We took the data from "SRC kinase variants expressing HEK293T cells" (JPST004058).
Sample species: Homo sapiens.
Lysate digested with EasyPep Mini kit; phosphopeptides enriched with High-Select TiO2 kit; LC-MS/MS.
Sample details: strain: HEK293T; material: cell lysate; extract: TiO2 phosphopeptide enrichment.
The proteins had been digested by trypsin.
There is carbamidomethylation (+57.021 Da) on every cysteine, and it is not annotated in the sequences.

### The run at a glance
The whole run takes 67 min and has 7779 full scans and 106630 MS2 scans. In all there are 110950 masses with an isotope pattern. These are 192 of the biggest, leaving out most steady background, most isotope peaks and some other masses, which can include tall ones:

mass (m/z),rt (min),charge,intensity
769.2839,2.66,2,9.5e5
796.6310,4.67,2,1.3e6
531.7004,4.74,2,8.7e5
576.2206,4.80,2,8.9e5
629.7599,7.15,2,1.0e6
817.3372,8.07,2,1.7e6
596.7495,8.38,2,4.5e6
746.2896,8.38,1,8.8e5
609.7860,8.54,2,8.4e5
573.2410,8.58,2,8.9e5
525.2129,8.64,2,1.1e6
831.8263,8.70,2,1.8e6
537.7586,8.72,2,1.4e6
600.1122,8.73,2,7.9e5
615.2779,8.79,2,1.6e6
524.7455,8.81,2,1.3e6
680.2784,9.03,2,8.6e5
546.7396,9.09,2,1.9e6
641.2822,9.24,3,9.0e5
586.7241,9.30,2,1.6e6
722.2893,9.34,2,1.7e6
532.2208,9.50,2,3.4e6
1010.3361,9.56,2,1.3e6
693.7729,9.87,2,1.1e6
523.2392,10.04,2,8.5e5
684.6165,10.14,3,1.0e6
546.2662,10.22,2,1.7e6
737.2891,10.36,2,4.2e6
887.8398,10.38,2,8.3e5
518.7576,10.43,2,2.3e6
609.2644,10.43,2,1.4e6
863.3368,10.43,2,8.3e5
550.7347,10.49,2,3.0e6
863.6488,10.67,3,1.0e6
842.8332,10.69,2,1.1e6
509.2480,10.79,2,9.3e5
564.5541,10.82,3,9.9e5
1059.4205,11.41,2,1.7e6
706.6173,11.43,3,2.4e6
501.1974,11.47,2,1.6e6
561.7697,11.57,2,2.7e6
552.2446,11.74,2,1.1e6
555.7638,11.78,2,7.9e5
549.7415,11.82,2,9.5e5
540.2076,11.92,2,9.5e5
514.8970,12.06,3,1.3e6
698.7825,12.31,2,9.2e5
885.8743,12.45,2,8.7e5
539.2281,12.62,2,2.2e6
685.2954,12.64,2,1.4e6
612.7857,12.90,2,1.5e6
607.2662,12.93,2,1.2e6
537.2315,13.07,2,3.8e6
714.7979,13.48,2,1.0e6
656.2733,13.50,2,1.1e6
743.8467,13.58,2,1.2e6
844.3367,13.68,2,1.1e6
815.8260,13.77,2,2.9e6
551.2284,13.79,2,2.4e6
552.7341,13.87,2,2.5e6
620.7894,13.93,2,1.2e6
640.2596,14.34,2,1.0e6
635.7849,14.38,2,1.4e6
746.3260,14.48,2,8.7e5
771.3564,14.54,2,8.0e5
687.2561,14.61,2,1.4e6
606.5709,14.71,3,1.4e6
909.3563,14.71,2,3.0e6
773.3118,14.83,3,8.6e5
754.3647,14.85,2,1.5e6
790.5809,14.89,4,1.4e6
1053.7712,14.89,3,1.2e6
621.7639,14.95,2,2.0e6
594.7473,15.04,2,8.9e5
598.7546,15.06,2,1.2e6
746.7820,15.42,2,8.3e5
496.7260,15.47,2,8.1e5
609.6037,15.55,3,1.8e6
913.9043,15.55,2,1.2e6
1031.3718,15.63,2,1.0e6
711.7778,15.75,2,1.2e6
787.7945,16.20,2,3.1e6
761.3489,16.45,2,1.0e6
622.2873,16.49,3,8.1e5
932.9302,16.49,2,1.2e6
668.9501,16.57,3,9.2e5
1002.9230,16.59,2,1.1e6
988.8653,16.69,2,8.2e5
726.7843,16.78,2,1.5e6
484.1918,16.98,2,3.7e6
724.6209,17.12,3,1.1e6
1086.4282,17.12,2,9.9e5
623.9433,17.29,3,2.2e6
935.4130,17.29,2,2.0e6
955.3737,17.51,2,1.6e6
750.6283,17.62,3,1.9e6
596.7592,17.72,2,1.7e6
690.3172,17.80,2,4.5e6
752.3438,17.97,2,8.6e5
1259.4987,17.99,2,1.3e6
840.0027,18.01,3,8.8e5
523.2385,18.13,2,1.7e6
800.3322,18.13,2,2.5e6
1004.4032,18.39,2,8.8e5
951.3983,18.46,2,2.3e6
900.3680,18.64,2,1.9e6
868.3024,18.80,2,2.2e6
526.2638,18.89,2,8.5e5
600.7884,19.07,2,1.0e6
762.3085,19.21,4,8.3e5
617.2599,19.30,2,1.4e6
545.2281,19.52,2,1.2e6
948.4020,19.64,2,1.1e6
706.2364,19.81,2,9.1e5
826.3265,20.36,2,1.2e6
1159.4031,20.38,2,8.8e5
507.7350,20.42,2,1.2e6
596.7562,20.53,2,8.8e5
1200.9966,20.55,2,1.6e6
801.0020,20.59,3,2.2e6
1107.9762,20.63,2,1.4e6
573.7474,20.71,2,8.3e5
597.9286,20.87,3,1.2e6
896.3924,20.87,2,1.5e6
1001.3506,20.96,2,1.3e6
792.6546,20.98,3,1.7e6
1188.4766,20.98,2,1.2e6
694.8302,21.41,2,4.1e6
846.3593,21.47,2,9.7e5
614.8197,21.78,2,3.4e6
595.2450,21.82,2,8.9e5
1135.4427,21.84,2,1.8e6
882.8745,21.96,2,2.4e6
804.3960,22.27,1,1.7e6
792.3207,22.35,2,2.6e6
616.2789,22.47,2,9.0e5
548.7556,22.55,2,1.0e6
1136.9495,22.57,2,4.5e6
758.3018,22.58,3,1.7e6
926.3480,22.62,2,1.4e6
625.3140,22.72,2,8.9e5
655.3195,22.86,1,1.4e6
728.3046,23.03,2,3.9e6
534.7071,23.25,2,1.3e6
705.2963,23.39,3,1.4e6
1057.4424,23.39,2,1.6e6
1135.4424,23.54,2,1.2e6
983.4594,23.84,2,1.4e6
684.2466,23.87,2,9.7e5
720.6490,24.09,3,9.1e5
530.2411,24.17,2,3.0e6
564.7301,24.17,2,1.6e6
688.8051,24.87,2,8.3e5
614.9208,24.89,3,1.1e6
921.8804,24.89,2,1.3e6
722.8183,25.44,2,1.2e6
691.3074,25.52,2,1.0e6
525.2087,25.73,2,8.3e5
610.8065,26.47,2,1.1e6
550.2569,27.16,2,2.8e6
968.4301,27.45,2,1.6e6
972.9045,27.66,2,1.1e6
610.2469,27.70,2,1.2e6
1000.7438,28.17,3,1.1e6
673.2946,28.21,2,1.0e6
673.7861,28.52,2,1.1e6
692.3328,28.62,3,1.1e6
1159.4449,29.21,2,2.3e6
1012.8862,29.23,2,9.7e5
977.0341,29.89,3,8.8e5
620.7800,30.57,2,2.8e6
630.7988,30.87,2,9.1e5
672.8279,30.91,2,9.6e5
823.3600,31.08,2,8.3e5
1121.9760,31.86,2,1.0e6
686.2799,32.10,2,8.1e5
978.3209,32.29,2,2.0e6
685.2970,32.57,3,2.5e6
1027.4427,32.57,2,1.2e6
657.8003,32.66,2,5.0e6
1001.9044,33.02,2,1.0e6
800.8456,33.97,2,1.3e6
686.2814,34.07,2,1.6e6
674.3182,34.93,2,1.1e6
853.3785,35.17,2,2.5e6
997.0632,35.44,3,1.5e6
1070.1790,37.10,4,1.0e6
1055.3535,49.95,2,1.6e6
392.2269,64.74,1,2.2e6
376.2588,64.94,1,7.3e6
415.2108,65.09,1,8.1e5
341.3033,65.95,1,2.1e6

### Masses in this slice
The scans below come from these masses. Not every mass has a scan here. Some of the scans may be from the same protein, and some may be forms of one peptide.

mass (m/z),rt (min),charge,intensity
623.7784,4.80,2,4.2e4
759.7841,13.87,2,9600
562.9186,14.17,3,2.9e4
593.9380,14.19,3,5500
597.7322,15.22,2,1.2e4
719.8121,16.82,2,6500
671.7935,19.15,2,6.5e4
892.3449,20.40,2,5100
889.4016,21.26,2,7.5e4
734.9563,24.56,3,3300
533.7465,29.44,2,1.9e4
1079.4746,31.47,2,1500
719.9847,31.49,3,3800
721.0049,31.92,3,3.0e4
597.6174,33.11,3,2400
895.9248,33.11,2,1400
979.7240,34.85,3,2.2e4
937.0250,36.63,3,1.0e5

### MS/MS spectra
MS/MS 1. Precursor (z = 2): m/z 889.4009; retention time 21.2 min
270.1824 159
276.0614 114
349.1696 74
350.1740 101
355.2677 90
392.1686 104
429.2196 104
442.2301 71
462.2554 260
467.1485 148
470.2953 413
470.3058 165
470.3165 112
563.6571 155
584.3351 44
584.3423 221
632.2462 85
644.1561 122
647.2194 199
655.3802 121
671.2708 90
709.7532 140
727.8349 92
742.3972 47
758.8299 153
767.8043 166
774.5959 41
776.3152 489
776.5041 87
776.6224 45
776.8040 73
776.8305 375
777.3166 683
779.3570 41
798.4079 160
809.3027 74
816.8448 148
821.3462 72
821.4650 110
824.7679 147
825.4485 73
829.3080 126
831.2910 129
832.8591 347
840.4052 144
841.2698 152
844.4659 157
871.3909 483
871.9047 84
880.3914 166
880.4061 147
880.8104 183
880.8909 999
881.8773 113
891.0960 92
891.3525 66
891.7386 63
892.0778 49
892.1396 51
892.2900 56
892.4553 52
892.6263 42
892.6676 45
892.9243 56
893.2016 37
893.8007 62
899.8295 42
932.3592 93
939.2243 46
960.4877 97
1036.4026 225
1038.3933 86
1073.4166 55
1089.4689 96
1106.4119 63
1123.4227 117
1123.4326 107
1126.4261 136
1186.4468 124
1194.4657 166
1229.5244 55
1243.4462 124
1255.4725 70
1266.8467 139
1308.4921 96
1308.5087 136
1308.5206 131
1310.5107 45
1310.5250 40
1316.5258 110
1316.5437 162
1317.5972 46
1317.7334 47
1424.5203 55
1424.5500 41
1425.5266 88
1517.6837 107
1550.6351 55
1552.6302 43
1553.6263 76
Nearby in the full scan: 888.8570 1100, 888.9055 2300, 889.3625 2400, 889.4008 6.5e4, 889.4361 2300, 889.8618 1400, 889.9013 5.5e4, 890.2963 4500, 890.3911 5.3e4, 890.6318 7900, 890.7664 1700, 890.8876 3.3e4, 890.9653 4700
Shortlist:
1. LIKN[Deamidated]NAST[Phospho]DYDLSDK, probability 0.55
From: Large ribosomal subunit protein uL3 (RPL3, P39023), if the peptide is right
Fragment matches:
- 349.1696: y3+
- 462.2554: y4+
- 1036.4026: y8+
- 1123.4227: y9+
- 1194.4657: y10+
- 1308.4921: y11+
- 776.3152: y13++
- 832.8591: y14++
- 355.2677: b3+
- 470.2953: b4+
- 584.3423: b5+
- 655.3802: b6+
- 742.3972: b7+
- 1316.5437: b11+
- 758.8299: b13++
- 1106.4119: y9-NH3+
- 767.8043: y13-NH3++
- 825.4485: b8-H3PO4+
- 840.4052: parent-H3PO4++
- 880.3914: parent-H2O++
- 880.8909: parent-NH3++

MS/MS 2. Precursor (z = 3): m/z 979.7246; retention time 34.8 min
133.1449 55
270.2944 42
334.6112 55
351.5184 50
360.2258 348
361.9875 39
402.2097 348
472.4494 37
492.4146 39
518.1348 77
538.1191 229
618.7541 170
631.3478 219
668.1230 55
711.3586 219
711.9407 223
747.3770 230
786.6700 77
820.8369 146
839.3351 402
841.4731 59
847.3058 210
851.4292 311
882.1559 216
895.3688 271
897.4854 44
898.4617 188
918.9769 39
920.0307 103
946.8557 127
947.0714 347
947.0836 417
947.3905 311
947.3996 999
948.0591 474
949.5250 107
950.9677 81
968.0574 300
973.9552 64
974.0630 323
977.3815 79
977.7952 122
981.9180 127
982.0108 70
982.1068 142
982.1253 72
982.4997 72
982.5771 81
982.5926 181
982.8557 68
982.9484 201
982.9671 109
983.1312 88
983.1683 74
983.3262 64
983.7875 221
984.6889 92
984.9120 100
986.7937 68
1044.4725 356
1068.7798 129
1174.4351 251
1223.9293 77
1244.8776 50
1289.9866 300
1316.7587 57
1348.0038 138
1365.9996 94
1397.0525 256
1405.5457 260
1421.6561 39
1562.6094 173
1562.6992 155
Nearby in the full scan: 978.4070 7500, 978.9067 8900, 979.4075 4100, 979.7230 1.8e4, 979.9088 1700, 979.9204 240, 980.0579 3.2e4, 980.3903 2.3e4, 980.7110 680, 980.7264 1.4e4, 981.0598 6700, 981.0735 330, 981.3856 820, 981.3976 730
Shortlist:
1. KNTFTAWS[Phospho]DEESDY[Phospho]EIDDRDVNK, probability 0.25
2. KNTFT[Phospho]AWSDEESDY[Phospho]EIDDRDVNK, probability 0.20
3. KNTFTAWSDEES[Phospho]DY[Phospho]EIDDRDVNK, probability 0.05
The site of the modification is ambiguous.
From: La-related protein 1 (LARP1, Q6PKG0), if the peptide is right
Fragment matches, assuming the first:
- 360.2258: y3+
- 631.3478: y5+
- 839.3351: y13++
- 1223.9293: y19++
- 1348.0038: y21++
- 947.0714: parent-H3PO4+++
- 974.0630: parent-NH3+++
- 947.3996: parent-H3PO4+++ isotope

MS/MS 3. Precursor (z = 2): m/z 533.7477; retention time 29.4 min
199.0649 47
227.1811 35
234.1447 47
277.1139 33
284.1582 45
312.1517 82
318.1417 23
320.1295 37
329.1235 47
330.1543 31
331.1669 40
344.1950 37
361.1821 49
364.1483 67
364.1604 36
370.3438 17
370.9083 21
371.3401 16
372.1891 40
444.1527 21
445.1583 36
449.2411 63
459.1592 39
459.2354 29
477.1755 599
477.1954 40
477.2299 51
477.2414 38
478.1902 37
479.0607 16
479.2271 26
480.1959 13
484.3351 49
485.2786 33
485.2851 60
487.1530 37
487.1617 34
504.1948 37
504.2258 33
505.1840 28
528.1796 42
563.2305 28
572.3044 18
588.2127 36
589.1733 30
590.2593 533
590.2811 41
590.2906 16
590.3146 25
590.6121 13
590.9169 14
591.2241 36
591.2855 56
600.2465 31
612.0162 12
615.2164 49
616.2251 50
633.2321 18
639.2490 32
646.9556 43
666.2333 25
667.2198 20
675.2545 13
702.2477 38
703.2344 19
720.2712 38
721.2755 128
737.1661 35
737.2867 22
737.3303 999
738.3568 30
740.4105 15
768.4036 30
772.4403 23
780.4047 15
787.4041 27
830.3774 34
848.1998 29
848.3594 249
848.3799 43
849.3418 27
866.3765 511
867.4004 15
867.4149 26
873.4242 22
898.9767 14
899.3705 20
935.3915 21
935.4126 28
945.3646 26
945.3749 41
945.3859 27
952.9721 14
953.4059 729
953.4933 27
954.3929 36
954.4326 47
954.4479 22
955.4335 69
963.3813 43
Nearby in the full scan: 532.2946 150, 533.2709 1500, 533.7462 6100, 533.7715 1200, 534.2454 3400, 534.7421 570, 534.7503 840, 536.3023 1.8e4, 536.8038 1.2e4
Shortlist:
1. LSEFIY[Phospho]SK, probability 0.99
From: Protein TASOR (TASOR, Q9UK61)
Fragment matches:
- 234.1447: y2+
- 477.1755: y3+
- 590.2593: y4+
- 737.3303: y5+
- 866.3765: y6+
- 953.4059: y7+
- 477.1954: y7++
- 477.2299: b4+
- 590.3146: b5+
- 459.1592: y3-H2O+
- 848.3594: y6-H2O+
- 849.3418: y6-NH3+
- 935.3915: y7-H2O+
- 312.1517: b3-H2O+
- 572.3044: b5-H2O+
- 449.2411: a4+
- 364.1483: int. SEF
- 444.1527: int. IY[Phospho]S
- 591.2241: int. FIY[Phospho]S
- 633.2321: int. EFIY[Phospho]

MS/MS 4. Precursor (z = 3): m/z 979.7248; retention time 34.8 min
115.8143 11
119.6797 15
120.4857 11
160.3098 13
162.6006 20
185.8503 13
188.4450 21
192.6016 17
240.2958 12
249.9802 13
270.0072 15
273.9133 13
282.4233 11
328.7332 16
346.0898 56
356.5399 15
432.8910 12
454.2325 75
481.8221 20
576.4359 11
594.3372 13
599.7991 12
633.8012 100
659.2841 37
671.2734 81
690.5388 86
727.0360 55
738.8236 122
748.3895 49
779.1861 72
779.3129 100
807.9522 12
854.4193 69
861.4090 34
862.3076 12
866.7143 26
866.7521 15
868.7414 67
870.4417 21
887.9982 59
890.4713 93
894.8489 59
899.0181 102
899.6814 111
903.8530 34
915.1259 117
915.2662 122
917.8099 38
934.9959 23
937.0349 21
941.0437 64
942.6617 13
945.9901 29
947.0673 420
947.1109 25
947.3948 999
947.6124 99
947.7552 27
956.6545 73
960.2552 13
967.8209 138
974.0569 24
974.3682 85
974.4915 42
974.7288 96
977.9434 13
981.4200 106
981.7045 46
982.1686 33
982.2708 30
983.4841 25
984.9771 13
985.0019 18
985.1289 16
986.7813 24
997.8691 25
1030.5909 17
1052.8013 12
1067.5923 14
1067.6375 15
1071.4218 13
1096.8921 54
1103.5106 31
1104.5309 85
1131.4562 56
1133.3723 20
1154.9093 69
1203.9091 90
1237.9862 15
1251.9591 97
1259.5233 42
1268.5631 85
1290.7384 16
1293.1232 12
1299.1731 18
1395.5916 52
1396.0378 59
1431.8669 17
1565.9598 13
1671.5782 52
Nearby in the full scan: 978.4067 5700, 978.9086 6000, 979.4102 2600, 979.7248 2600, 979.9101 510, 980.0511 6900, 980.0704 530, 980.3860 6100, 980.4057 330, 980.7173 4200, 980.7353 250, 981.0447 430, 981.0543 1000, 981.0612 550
Shortlist:
1. KNTFT[Phospho]AWSDEES[Phospho]DYEIDDRDVNK, probability 0.30
2. KNTFTAWS[Phospho]DEES[Phospho]DYEIDDRDVNK, probability 0.15
3. KNT[Phospho]FTAWSDEES[Phospho]DYEIDDRDVNK, probability 0.15
4. KNTFT[Phospho]AWSDEESDY[Phospho]EIDDRDVNK, probability 0.10
The site of the modification is ambiguous.
From: La-related protein 1 (LARP1, Q6PKG0), if the peptide is right
Fragment matches, assuming the first:
- 861.4090: y7+
- 974.4915: y8+
- 633.8012: y10++
- 903.8530: y14++
- 1131.4562: b9+
- 1671.5782: b13+
- 917.8099: b14++
- 1396.0378: b22++
- 894.8489: y14-H2O++
- 947.0673: parent-H3PO4+++
- 974.0569: parent-NH3+++
- 947.3948: parent-H3PO4+++ isotope

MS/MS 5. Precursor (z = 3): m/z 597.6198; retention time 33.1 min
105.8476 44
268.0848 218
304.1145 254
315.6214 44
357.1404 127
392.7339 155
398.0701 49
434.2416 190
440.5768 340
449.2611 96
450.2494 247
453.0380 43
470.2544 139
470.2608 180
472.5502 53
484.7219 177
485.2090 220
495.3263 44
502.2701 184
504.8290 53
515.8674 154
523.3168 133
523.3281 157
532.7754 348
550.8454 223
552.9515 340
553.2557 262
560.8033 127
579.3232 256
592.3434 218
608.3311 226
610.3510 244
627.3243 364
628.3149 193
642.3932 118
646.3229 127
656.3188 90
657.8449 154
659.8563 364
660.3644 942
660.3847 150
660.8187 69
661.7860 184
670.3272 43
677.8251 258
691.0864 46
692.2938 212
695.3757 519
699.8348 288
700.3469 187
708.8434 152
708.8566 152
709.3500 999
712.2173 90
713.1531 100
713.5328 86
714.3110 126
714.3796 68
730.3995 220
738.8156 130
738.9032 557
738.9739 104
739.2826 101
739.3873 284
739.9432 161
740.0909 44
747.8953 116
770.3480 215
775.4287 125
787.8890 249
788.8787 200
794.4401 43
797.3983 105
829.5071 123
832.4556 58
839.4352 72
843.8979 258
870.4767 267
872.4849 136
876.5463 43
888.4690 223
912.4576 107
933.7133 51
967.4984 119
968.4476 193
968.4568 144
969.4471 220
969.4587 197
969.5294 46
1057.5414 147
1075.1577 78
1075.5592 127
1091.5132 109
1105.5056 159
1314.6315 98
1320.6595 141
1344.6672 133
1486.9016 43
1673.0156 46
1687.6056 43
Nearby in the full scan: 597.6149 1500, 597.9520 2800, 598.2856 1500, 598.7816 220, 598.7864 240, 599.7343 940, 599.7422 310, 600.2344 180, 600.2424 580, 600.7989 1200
Shortlist:
1. SESAPTLHPYSPLS[Phospho]PK, probability 0.85
2. SESAPTLHPYS[Phospho]PLSPK, probability 0.10
The site of the modification is ambiguous.
From: RelA-associated inhibitor (PPP1R13L, Q8WUF5)
Fragment matches, assuming the first:
- 968.4476: y8+
- 484.7219: y8++
- 1105.5056: y9+
- 553.2557: y9++
- 708.8434: y12++
- 787.8890: y14++
- 304.1145: b3+
- 523.3281: y5-H3PO4+
- 610.3510: y6-H3PO4+
- 870.4767: y8-H3PO4+
- 560.8033: y10-H3PO4++
- 659.8563: y12-H3PO4++
- 699.8348: y12-H2O++
- 700.3469: y12-NH3++
- 695.3757: y13-H3PO4++
- 738.9032: y14-H3PO4++
- 843.8979: y15-NH3++
- 357.1404: b4-H2O+
- 969.4471: y8+ isotope
- 969.4587: y8+ isotope

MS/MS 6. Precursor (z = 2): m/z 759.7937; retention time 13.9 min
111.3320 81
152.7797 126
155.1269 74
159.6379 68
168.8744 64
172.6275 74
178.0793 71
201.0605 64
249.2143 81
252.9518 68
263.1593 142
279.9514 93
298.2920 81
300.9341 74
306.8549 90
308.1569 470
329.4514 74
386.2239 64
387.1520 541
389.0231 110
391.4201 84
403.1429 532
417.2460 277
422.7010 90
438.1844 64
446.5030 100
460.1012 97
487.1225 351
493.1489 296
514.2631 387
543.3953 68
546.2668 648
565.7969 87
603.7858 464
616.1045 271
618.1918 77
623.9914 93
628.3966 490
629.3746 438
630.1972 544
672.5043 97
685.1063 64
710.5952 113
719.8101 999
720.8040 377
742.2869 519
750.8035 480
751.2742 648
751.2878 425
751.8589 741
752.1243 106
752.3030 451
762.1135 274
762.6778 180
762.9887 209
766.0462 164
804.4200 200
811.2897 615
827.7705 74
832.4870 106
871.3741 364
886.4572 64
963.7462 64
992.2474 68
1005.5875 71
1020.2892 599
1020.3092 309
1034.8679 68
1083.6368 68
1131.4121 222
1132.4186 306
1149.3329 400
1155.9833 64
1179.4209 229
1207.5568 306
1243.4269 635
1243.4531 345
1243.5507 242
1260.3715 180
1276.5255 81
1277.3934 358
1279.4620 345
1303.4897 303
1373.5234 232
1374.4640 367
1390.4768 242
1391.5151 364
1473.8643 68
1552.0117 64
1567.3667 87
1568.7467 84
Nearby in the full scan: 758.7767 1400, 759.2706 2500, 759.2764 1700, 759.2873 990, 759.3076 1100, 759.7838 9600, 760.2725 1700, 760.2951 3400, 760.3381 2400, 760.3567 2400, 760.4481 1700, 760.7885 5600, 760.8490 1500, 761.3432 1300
Shortlist:
1. KLQEEY[Phospho]Y[Phospho]EEK, probability 0.99
From: B-cell CLL/lymphoma 9-like protein (BCL9L, Q86UU0)
Fragment matches:
- 1020.3092: y6+
- 1149.3329: y7+
- 1277.3934: y8+
- 1390.4768: y9+
- 1243.4269: b8+
- 1260.3715: y8-NH3+
- 630.1972: y8-H2O++
- 751.2742: parent-NH3++

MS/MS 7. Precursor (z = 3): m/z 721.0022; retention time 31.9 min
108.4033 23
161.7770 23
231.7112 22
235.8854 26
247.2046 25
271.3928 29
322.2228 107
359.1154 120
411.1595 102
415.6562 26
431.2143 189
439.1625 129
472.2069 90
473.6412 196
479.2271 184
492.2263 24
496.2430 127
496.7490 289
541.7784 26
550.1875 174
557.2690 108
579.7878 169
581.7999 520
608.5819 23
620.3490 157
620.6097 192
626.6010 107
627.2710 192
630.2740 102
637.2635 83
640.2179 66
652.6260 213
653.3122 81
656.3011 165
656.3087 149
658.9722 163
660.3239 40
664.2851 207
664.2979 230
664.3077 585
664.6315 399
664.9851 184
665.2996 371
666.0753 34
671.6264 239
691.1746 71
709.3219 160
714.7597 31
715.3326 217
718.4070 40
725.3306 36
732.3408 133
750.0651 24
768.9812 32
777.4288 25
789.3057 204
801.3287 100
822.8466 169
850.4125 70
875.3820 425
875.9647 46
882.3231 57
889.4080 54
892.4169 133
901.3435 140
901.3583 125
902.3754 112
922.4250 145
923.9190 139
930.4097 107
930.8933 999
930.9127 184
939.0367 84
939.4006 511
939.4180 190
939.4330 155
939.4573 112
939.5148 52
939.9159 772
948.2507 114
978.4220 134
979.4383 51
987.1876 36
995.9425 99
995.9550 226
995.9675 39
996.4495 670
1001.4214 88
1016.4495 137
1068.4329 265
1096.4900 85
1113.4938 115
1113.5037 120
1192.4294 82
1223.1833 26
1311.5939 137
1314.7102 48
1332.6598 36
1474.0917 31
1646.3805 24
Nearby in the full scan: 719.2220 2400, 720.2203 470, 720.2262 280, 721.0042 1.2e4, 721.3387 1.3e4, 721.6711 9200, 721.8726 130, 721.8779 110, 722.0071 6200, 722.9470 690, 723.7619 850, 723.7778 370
Shortlist:
1. GLLQDDAHPTLVTY[Phospho]ADHSK, probability 0.90
From: N(6)-adenosine-methyltransferase catalytic subunit METTL3 (METTL3, Q86U44)
Fragment matches:
- 557.2690: y5+
- 901.3435: y7+
- 1113.4938: y9+
- 1311.5939: y11+
- 656.3011: y11++
- 875.3820: y15++
- 939.4006: y16++
- 995.9550: y17++
- 664.2979: y17+++
- 850.4125: b8+
- 1096.4900: y9-NH3+
- 930.4097: y16-H2O++
- 930.8933: y16-NH3++
- 715.3326: parent-NH3+++
- 411.1595: int. ADHS
- 664.6315: y17+++ isotope
- 930.9127: y16-H2O++ isotope

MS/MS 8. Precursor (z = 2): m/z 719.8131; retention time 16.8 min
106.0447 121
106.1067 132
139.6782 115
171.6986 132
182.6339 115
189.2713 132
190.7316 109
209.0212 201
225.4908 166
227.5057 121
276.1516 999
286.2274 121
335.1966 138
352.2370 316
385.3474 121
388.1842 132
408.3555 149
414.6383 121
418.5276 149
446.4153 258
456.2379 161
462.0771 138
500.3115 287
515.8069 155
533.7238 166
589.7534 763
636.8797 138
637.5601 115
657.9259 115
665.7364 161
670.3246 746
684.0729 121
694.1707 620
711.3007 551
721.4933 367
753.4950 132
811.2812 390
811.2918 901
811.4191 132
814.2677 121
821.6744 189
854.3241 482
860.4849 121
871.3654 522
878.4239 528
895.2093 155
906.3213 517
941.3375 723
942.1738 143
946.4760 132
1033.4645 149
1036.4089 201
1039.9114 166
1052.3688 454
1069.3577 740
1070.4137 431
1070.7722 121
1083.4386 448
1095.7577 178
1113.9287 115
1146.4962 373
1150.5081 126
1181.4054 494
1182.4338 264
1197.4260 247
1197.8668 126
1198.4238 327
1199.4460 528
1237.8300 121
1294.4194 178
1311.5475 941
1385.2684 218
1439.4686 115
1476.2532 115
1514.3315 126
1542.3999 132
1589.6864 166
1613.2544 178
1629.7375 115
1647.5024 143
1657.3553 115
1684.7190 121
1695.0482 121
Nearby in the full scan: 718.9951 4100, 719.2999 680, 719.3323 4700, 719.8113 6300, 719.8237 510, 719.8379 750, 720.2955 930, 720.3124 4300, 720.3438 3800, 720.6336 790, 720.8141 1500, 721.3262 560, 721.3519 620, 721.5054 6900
Shortlist:
1. KLQEEY[Phospho]YEEK, probability 0.65
2. KLQEEYY[Phospho]EEK, probability 0.30
The site of the modification is ambiguous.
From: B-cell CLL/lymphoma 9-like protein (BCL9L, Q86UU0)
Fragment matches, assuming the first:
- 276.1516: y2+
- 811.2918: y5+
- 1069.3577: y7+
- 1197.4260: y8+
- 871.3654: b6+
- 1052.3688: y7-NH3+
- 352.2370: b3-H2O+
- 854.3241: b6-NH3+
- 711.3007: parent-NH3++
- 1198.4238: y8+ isotope

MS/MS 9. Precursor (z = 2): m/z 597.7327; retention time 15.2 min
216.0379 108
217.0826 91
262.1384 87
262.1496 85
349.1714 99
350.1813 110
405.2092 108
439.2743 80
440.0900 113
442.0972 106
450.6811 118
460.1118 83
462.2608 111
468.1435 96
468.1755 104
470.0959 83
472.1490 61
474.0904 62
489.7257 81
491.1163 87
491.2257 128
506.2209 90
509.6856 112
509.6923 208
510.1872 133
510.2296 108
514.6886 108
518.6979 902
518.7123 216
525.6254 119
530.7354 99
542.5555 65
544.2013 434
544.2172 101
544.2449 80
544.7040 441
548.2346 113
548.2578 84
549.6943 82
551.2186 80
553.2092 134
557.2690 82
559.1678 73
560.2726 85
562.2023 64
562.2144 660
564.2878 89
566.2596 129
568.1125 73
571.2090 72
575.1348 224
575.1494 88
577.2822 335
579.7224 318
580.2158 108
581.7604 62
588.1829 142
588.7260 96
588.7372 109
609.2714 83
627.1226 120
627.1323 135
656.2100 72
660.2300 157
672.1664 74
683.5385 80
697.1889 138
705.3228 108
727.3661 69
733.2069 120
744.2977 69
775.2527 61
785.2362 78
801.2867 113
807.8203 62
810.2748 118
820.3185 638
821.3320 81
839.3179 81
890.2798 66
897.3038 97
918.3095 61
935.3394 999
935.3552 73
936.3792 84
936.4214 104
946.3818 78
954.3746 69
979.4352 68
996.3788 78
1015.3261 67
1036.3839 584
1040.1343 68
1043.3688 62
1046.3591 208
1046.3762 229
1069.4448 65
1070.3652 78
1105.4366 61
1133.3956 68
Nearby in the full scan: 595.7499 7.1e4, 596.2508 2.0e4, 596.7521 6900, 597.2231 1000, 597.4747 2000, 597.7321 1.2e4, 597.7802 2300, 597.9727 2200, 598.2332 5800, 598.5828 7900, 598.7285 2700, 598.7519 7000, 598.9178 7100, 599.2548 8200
Shortlist:
1. ASTDY[Phospho]DLSDK, probability 0.99
From: Large ribosomal subunit protein uL3 (RPL3, P39023)
Fragment matches:
- 262.1384: y2+
- 349.1714: y3+
- 462.2608: y4+
- 577.2822: y5+
- 820.3185: y6+
- 935.3394: y7+
- 468.1755: y7++
- 1036.3839: y8+
- 518.6979: y8++
- 562.2144: y9++
- 733.2069: b6+
- 918.3095: y7-NH3+
- 509.6923: y8-H2O++
- 510.1872: y8-NH3++
- 553.2092: y9-H2O++
- 588.7260: parent-H2O++
- 460.1118: int. TDY[Phospho]
- 472.1490: int. Y[Phospho]DL
- 474.0904: int. DY[Phospho]D
- 575.1348: int. TDY[Phospho]D

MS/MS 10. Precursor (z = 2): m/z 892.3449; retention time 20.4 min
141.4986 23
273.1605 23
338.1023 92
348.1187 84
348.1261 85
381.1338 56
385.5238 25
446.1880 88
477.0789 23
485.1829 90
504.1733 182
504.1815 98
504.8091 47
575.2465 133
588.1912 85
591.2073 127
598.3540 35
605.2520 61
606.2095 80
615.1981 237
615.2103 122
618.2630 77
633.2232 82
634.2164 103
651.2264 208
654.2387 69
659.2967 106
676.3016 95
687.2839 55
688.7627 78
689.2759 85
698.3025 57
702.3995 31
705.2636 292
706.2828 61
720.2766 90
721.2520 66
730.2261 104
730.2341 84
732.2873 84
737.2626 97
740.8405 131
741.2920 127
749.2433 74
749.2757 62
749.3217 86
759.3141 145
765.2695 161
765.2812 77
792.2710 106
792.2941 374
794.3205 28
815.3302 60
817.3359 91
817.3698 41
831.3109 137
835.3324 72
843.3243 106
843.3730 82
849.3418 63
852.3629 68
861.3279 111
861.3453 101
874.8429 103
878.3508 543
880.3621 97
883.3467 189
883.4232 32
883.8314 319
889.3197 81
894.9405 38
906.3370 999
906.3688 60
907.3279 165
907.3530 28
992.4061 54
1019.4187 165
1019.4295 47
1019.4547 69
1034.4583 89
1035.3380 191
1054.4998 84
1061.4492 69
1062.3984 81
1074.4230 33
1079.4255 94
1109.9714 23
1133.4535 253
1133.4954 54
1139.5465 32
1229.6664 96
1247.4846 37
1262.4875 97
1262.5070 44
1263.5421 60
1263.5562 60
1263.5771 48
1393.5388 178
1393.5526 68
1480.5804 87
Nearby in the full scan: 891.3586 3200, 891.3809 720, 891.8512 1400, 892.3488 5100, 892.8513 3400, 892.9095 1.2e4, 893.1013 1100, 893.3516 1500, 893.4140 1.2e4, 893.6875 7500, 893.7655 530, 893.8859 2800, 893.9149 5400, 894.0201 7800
Shortlist:
1. SSESMENINSGY[Phospho]ETR, probability 0.99
From: Inactive histone-lysine N-methyltransferase 2E (KMT2E, Q8IZD2)
Fragment matches:
- 705.2636: y5+
- 792.2941: y6+
- 906.3370: y7+
- 1019.4187: y8+
- 1133.4535: y9+
- 1262.5070: y10+
- 1393.5388: y11+
- 1480.5804: y12+
- 651.2264: b6+
- 765.2695: b7+
- 878.3508: b8+
- 992.4061: b9+
- 1079.4255: b10+
- 889.3197: y7-NH3+
- 688.7627: y11-NH3++
- 732.2873: y12-NH3++
- 504.1733: b5-H2O+
- 633.2232: b6-H2O+
- 861.3279: b8-NH3+
- 1062.3984: b10-NH3+
- 843.3730: parent-H3PO4++
- 883.3467: parent-H2O++
- 883.8314: parent-NH3++

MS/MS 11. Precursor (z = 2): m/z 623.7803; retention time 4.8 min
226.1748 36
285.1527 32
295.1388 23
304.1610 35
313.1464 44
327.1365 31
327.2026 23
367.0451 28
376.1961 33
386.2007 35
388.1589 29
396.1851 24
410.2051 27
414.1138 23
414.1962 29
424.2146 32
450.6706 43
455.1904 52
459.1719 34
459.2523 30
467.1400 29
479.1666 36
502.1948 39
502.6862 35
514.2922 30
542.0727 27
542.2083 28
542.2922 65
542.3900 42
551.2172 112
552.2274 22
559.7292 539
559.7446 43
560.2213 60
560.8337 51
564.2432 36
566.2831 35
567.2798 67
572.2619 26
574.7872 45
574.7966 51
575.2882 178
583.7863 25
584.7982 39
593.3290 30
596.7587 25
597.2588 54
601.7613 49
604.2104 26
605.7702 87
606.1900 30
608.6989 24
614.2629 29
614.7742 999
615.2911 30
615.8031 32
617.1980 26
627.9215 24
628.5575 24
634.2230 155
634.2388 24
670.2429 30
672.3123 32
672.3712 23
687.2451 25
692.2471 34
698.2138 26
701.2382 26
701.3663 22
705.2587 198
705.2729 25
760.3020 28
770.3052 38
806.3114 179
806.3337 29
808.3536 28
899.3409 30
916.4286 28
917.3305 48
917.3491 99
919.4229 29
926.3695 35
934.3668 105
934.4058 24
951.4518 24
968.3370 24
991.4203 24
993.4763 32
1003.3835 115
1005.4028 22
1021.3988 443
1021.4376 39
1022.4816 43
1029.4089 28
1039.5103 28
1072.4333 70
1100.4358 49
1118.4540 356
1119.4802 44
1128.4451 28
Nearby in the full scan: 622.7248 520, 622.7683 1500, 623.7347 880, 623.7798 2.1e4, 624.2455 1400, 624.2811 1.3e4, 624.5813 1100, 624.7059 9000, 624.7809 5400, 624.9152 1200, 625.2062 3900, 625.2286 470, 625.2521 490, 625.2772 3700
Shortlist:
1. KPSQTASY[Phospho]ER, probability 0.99
From: RelA-associated inhibitor (PPP1R13L, Q8WUF5)
Fragment matches:
- 304.1610: y2+
- 634.2230: y4+
- 705.2587: y5+
- 806.3114: y6+
- 934.3668: y7+
- 1021.3988: y8+
- 1118.4540: y9+
- 559.7292: y9++
- 542.2922: b5+
- 1072.4333: b9+
- 617.1980: y4-NH3+
- 687.2451: y5-H2O+
- 459.1719: y7-NH3++
- 1003.3835: y8-H2O+
- 502.1948: y8-H2O++
- 502.6862: y8-NH3++
- 1100.4358: y9-H2O+
- 551.2172: y9-NH3++
- 424.2146: b4-NH3+
- 926.3695: b8-NH3+
- 574.7872: parent-H3PO4++
- 614.7742: parent-H2O++
- 414.1962: int. PSQT

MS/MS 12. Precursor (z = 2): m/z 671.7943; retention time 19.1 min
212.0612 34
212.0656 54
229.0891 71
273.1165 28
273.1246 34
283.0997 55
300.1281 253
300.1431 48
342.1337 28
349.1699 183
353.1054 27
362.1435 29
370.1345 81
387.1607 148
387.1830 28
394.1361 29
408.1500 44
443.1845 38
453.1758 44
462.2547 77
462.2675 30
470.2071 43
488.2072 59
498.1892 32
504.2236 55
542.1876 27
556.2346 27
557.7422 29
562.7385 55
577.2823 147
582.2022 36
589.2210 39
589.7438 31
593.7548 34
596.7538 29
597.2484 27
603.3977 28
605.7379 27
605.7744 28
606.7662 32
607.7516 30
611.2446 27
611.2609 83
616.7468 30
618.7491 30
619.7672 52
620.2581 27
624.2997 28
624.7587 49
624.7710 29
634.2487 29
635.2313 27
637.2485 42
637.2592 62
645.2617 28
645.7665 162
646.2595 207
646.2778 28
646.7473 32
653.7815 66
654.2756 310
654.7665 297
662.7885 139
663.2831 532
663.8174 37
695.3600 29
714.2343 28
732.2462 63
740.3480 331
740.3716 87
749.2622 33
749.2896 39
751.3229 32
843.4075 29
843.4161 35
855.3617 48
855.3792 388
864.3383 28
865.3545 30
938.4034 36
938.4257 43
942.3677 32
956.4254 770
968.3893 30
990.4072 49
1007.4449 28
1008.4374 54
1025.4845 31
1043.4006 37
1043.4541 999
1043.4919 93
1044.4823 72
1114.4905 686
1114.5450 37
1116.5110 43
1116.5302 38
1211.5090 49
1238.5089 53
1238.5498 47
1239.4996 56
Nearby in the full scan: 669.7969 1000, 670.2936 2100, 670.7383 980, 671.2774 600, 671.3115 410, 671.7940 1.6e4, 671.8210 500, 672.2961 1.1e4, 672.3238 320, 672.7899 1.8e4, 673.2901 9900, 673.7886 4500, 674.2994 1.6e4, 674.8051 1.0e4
Against scan 9, the neutral mass is about 148.12 Da heavier. Recurring here: that scan's y3+, y4+ and y5+.
Shortlist:
1. NNASTDYDLSDK, probability 0.99
From: Large ribosomal subunit protein uL3 (RPL3, P39023)
Fragment matches:
- 349.1699: y3+
- 462.2547: y4+
- 577.2823: y5+
- 740.3480: y6+
- 855.3792: y7+
- 956.4254: y8+
- 1043.4541: y9+
- 1114.4905: y10+
- 557.7422: y10++
- 229.0891: b2+
- 300.1281: b3+
- 387.1607: b4+
- 488.2072: b5+
- 938.4034: y8-H2O+
- 1211.5090: y11-NH3+
- 605.7744: y11-H2O++
- 212.0656: b2-NH3+
- 283.0997: b3-NH3+
- 370.1345: b4-NH3+
- 470.2071: b5-H2O+
- 749.2622: b7-NH3+
- 662.7885: parent-H2O++
- 663.2831: parent-NH3++
- 273.1165: int. NAS

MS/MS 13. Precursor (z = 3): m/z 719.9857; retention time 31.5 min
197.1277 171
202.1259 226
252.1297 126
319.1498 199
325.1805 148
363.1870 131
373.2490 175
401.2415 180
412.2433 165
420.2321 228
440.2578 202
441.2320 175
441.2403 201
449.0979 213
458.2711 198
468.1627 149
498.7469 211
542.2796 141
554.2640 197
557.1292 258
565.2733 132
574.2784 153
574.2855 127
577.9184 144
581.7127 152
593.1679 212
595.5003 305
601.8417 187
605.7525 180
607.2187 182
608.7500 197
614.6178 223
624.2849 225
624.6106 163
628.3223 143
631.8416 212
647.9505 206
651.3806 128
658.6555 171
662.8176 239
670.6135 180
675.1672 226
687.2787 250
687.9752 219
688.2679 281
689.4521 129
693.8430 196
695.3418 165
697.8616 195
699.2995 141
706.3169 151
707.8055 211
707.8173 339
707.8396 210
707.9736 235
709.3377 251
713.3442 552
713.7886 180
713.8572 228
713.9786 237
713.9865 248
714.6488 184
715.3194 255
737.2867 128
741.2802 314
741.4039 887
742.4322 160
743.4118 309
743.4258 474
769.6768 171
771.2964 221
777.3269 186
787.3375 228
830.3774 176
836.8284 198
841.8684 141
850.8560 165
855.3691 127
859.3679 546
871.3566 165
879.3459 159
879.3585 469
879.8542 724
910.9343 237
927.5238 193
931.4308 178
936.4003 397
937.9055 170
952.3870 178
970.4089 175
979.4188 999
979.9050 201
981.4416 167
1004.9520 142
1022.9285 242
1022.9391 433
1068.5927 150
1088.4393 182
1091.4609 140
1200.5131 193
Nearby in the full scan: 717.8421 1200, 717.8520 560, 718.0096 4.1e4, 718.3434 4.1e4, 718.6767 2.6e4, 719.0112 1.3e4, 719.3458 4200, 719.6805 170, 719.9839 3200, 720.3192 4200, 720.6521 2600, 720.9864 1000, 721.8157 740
Shortlist:
1. LSSLGEEMREDGLS[Phospho]PNESK, probability 0.90
From: S100P-binding protein (S100PBP, Q96BU1)
Fragment matches:
- 363.1870: y3+
- 574.2855: y5+
- 741.2802: y6+
- 850.8560: y14++
- 879.3585: y15++
- 979.4188: y17++
- 1022.9285: y18++
- 401.2415: b4+
- 624.2849: b11++
- 709.3377: b13++
- 777.3269: y13-H2O++
- 830.3774: y15-H3PO4++
- 970.4089: y17-H2O++
- 373.2490: a4+
- 713.9786: parent-H2O+++
- 879.8542: y15++ isotope

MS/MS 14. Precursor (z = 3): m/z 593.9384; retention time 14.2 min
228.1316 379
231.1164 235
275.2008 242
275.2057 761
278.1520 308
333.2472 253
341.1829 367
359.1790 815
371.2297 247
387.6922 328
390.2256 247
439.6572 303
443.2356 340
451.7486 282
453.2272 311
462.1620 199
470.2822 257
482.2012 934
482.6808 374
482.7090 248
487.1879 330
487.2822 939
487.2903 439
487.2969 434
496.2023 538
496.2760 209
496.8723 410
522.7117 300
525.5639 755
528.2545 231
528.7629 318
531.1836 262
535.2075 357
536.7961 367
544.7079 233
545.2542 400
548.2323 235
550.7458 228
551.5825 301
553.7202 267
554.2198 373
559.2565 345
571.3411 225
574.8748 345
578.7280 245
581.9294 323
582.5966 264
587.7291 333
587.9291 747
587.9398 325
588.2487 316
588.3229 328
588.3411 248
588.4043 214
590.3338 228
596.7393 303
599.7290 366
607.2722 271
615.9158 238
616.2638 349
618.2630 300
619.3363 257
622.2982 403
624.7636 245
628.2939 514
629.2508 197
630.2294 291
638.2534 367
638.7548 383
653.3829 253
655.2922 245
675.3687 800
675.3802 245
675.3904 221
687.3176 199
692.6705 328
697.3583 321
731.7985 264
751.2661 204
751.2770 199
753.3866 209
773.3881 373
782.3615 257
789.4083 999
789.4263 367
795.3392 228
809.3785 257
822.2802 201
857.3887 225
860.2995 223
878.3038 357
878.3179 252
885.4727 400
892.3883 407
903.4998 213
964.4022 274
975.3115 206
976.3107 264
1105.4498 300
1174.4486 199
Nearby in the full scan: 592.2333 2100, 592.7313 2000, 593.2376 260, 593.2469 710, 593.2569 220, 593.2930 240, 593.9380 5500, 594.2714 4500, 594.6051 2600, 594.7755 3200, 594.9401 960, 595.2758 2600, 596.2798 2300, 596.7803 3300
Shortlist:
1. [Gln->pyro-Glu]-QKHEY[Phospho]ELNSTPDKK, probability 0.90
From: Protein TASOR (TASOR, Q9UK61)
Fragment matches:
- 275.2057: y2+
- 487.2903: y4+
- 588.3411: y5+
- 675.3687: y6+
- 789.4083: y7+
- 451.7486: y8++
- 878.3038: b6+
- 439.6572: b6++
- 496.2023: b7++
- 1105.4498: b8+
- 596.7393: b9++
- 885.4727: y8-NH3+
- 443.2356: y8-NH3++
- 359.1790: b3-H2O+
- 860.2995: b6-H2O+
- 487.1879: b7-H2O++
- 544.7079: b8-NH3++
- 1174.4486: b9-H2O+
- 587.7291: b9-H2O++
- 638.2534: b10-H2O++
- 638.7548: b10-NH3++
- 587.9291: parent-H2O+++
- 341.1829: int. PDK

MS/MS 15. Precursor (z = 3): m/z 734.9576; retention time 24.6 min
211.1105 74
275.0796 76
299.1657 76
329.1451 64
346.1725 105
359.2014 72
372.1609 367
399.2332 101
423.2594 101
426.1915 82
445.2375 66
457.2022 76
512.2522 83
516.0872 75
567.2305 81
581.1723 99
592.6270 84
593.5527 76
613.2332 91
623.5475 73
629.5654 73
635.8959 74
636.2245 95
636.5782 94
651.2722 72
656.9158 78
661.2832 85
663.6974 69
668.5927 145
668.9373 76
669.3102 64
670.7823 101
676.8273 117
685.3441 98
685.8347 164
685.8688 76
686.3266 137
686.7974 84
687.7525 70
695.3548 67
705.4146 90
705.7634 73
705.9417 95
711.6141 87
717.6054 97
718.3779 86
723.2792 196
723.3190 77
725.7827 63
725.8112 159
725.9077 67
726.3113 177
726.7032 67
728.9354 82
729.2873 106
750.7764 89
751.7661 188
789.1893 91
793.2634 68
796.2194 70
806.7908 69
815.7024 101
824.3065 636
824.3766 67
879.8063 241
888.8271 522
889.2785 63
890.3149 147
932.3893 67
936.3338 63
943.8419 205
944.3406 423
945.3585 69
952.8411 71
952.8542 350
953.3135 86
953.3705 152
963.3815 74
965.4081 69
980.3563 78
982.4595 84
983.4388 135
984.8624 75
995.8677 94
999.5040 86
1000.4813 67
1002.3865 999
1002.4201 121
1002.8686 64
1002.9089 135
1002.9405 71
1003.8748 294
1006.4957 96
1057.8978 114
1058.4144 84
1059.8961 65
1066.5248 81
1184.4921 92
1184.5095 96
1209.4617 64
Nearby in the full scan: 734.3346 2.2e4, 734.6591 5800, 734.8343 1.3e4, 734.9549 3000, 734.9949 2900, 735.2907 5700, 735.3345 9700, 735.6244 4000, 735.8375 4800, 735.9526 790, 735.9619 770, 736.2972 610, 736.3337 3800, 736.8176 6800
Shortlist:
1. AQVQEFCDY[Phospho]GTKEECMK, probability 0.99
From: N(6)-adenosine-methyltransferase catalytic subunit METTL3 (METTL3, Q86U44)
Fragment matches:
- 567.2305: y4+
- 824.3766: y6+
- 982.4595: y8+
- 613.2332: y9++
- 750.7764: y11++
- 824.3065: y12++
- 888.8271: y13++
- 952.8542: y14++
- 1002.3865: y15++
- 668.5927: y15+++
- 963.3815: b15++
- 965.4081: y8-NH3+
- 879.8063: y13-H2O++
- 943.8419: y14-H2O++
- 944.3406: y14-NH3++
- 1057.8978: y16-NH3++
- 685.3441: b6-H2O+
- 686.3266: b6-NH3+
- 729.2873: parent-NH3+++

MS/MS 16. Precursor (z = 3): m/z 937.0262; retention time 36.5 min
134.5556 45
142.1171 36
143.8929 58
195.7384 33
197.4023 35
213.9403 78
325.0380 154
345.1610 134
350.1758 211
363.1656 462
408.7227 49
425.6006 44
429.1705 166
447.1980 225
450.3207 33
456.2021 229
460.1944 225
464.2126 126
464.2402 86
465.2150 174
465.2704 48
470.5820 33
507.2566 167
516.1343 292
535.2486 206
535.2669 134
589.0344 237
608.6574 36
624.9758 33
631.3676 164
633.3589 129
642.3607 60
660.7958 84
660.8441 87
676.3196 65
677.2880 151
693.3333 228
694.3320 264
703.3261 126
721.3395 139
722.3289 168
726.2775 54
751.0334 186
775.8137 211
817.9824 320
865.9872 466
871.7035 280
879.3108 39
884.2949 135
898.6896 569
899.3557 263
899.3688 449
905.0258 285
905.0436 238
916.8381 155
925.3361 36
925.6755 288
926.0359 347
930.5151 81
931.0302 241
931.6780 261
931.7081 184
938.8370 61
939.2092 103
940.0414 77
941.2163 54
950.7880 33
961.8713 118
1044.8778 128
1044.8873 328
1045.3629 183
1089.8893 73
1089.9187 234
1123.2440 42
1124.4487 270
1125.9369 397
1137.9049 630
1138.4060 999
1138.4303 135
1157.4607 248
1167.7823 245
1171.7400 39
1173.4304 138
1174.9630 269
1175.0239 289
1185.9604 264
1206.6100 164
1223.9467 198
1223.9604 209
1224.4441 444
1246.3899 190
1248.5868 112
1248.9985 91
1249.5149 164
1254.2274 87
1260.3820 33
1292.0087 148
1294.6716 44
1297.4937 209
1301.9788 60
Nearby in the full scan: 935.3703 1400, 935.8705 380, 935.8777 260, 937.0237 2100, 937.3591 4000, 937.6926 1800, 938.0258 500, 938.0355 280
Shortlist:
1. NTFTAWSDEES[Phospho]DY[Phospho]EIDDRDVNK, probability 0.80
2. NTFTAWS[Phospho]DEESDY[Phospho]EIDDRDVNK, probability 0.05
The site of the modification is ambiguous.
From: La-related protein 1 (LARP1, Q6PKG0)
Fragment matches, assuming the first:
- 879.3108: y13++
- 1044.8778: y16++
- 1137.9049: y17++
- 1173.4304: y18++
- 1223.9467: y19++
- 1297.4937: y20++
- 363.1656: b3+
- 464.2126: b4+
- 535.2486: b5+
- 721.3395: b6+
- 1124.4487: y18-H3PO4++
- 1174.9630: y19-H3PO4++
- 345.1610: b3-H2O+
- 703.3261: b6-H2O+
- 507.2566: a5+
- 693.3333: a6+
- 931.0302: parent-H2O+++
- 1138.4060: y17++ isotope
- 1224.4441: y19++ isotope

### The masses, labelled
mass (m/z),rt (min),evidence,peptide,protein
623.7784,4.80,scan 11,KPSQTASY[Phospho]ER,PPP1R13L
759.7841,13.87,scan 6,KLQEEY[Phospho]Y[Phospho]EEK,BCL9L
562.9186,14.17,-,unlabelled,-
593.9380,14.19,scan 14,[Gln->pyro-Glu]-QKHEY[Phospho]ELNSTPDKK,TASOR
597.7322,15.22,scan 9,ASTDY[Phospho]DLSDK,RPL3
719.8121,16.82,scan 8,KLQEEY[Phospho]YEEK (site uncertain),BCL9L
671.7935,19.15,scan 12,NNASTDYDLSDK,RPL3
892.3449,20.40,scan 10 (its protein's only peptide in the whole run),SSESMENINSGY[Phospho]ETR,KMT2E (rests on one peptide)
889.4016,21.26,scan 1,LIKN[Deamidated]NAST[Phospho]DYDLSDK (uncertain),"RPL3, if the peptide is right"
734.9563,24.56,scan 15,AQVQEFCDY[Phospho]GTKEECMK,METTL3
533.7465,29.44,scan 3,LSEFIY[Phospho]SK,TASOR
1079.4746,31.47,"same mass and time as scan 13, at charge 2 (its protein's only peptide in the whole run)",LSSLGEEMREDGLS[Phospho]PNESK,S100PBP (rests on one peptide)
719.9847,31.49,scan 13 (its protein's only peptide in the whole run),LSSLGEEMREDGLS[Phospho]PNESK,S100PBP (rests on one peptide)
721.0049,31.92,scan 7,GLLQDDAHPTLVTY[Phospho]ADHSK,METTL3
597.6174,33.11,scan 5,SESAPTLHPYSPLS[Phospho]PK (site uncertain),PPP1R13L
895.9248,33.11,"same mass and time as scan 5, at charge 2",SESAPTLHPYSPLS[Phospho]PK (site uncertain),PPP1R13L
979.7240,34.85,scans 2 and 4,KNTFT[Phospho]AWSDEES[Phospho]DYEIDDRDVNK (only a guess),"LARP1, if the peptide is right"
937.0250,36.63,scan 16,NTFTAWSDEES[Phospho]DY[Phospho]EIDDRDVNK (site uncertain),LARP1

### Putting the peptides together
- Scans 3 and 14: 2 peptides of Protein TASOR (TASOR, Q9UK61). These scans cover residues 810-823 and 1061-1068 of its 1670 residues.
- Scans 5 and 11: 2 peptides of RelA-associated inhibitor (PPP1R13L, Q8WUF5). These scans cover residues 100-115 and 262-271 of its 828 residues.
- Scans 7 and 15: 2 peptides of N(6)-adenosine-methyltransferase catalytic subunit METTL3 (METTL3, Q86U44). These scans cover residues 134-152 and 270-286 of its 580 residues.
- Scans 9 and 12: 2 peptides of Large ribosomal subunit protein uL3 (RPL3, P39023). These scans cover residues 301-312 of its 403 residues. Scan 1 may belong here too.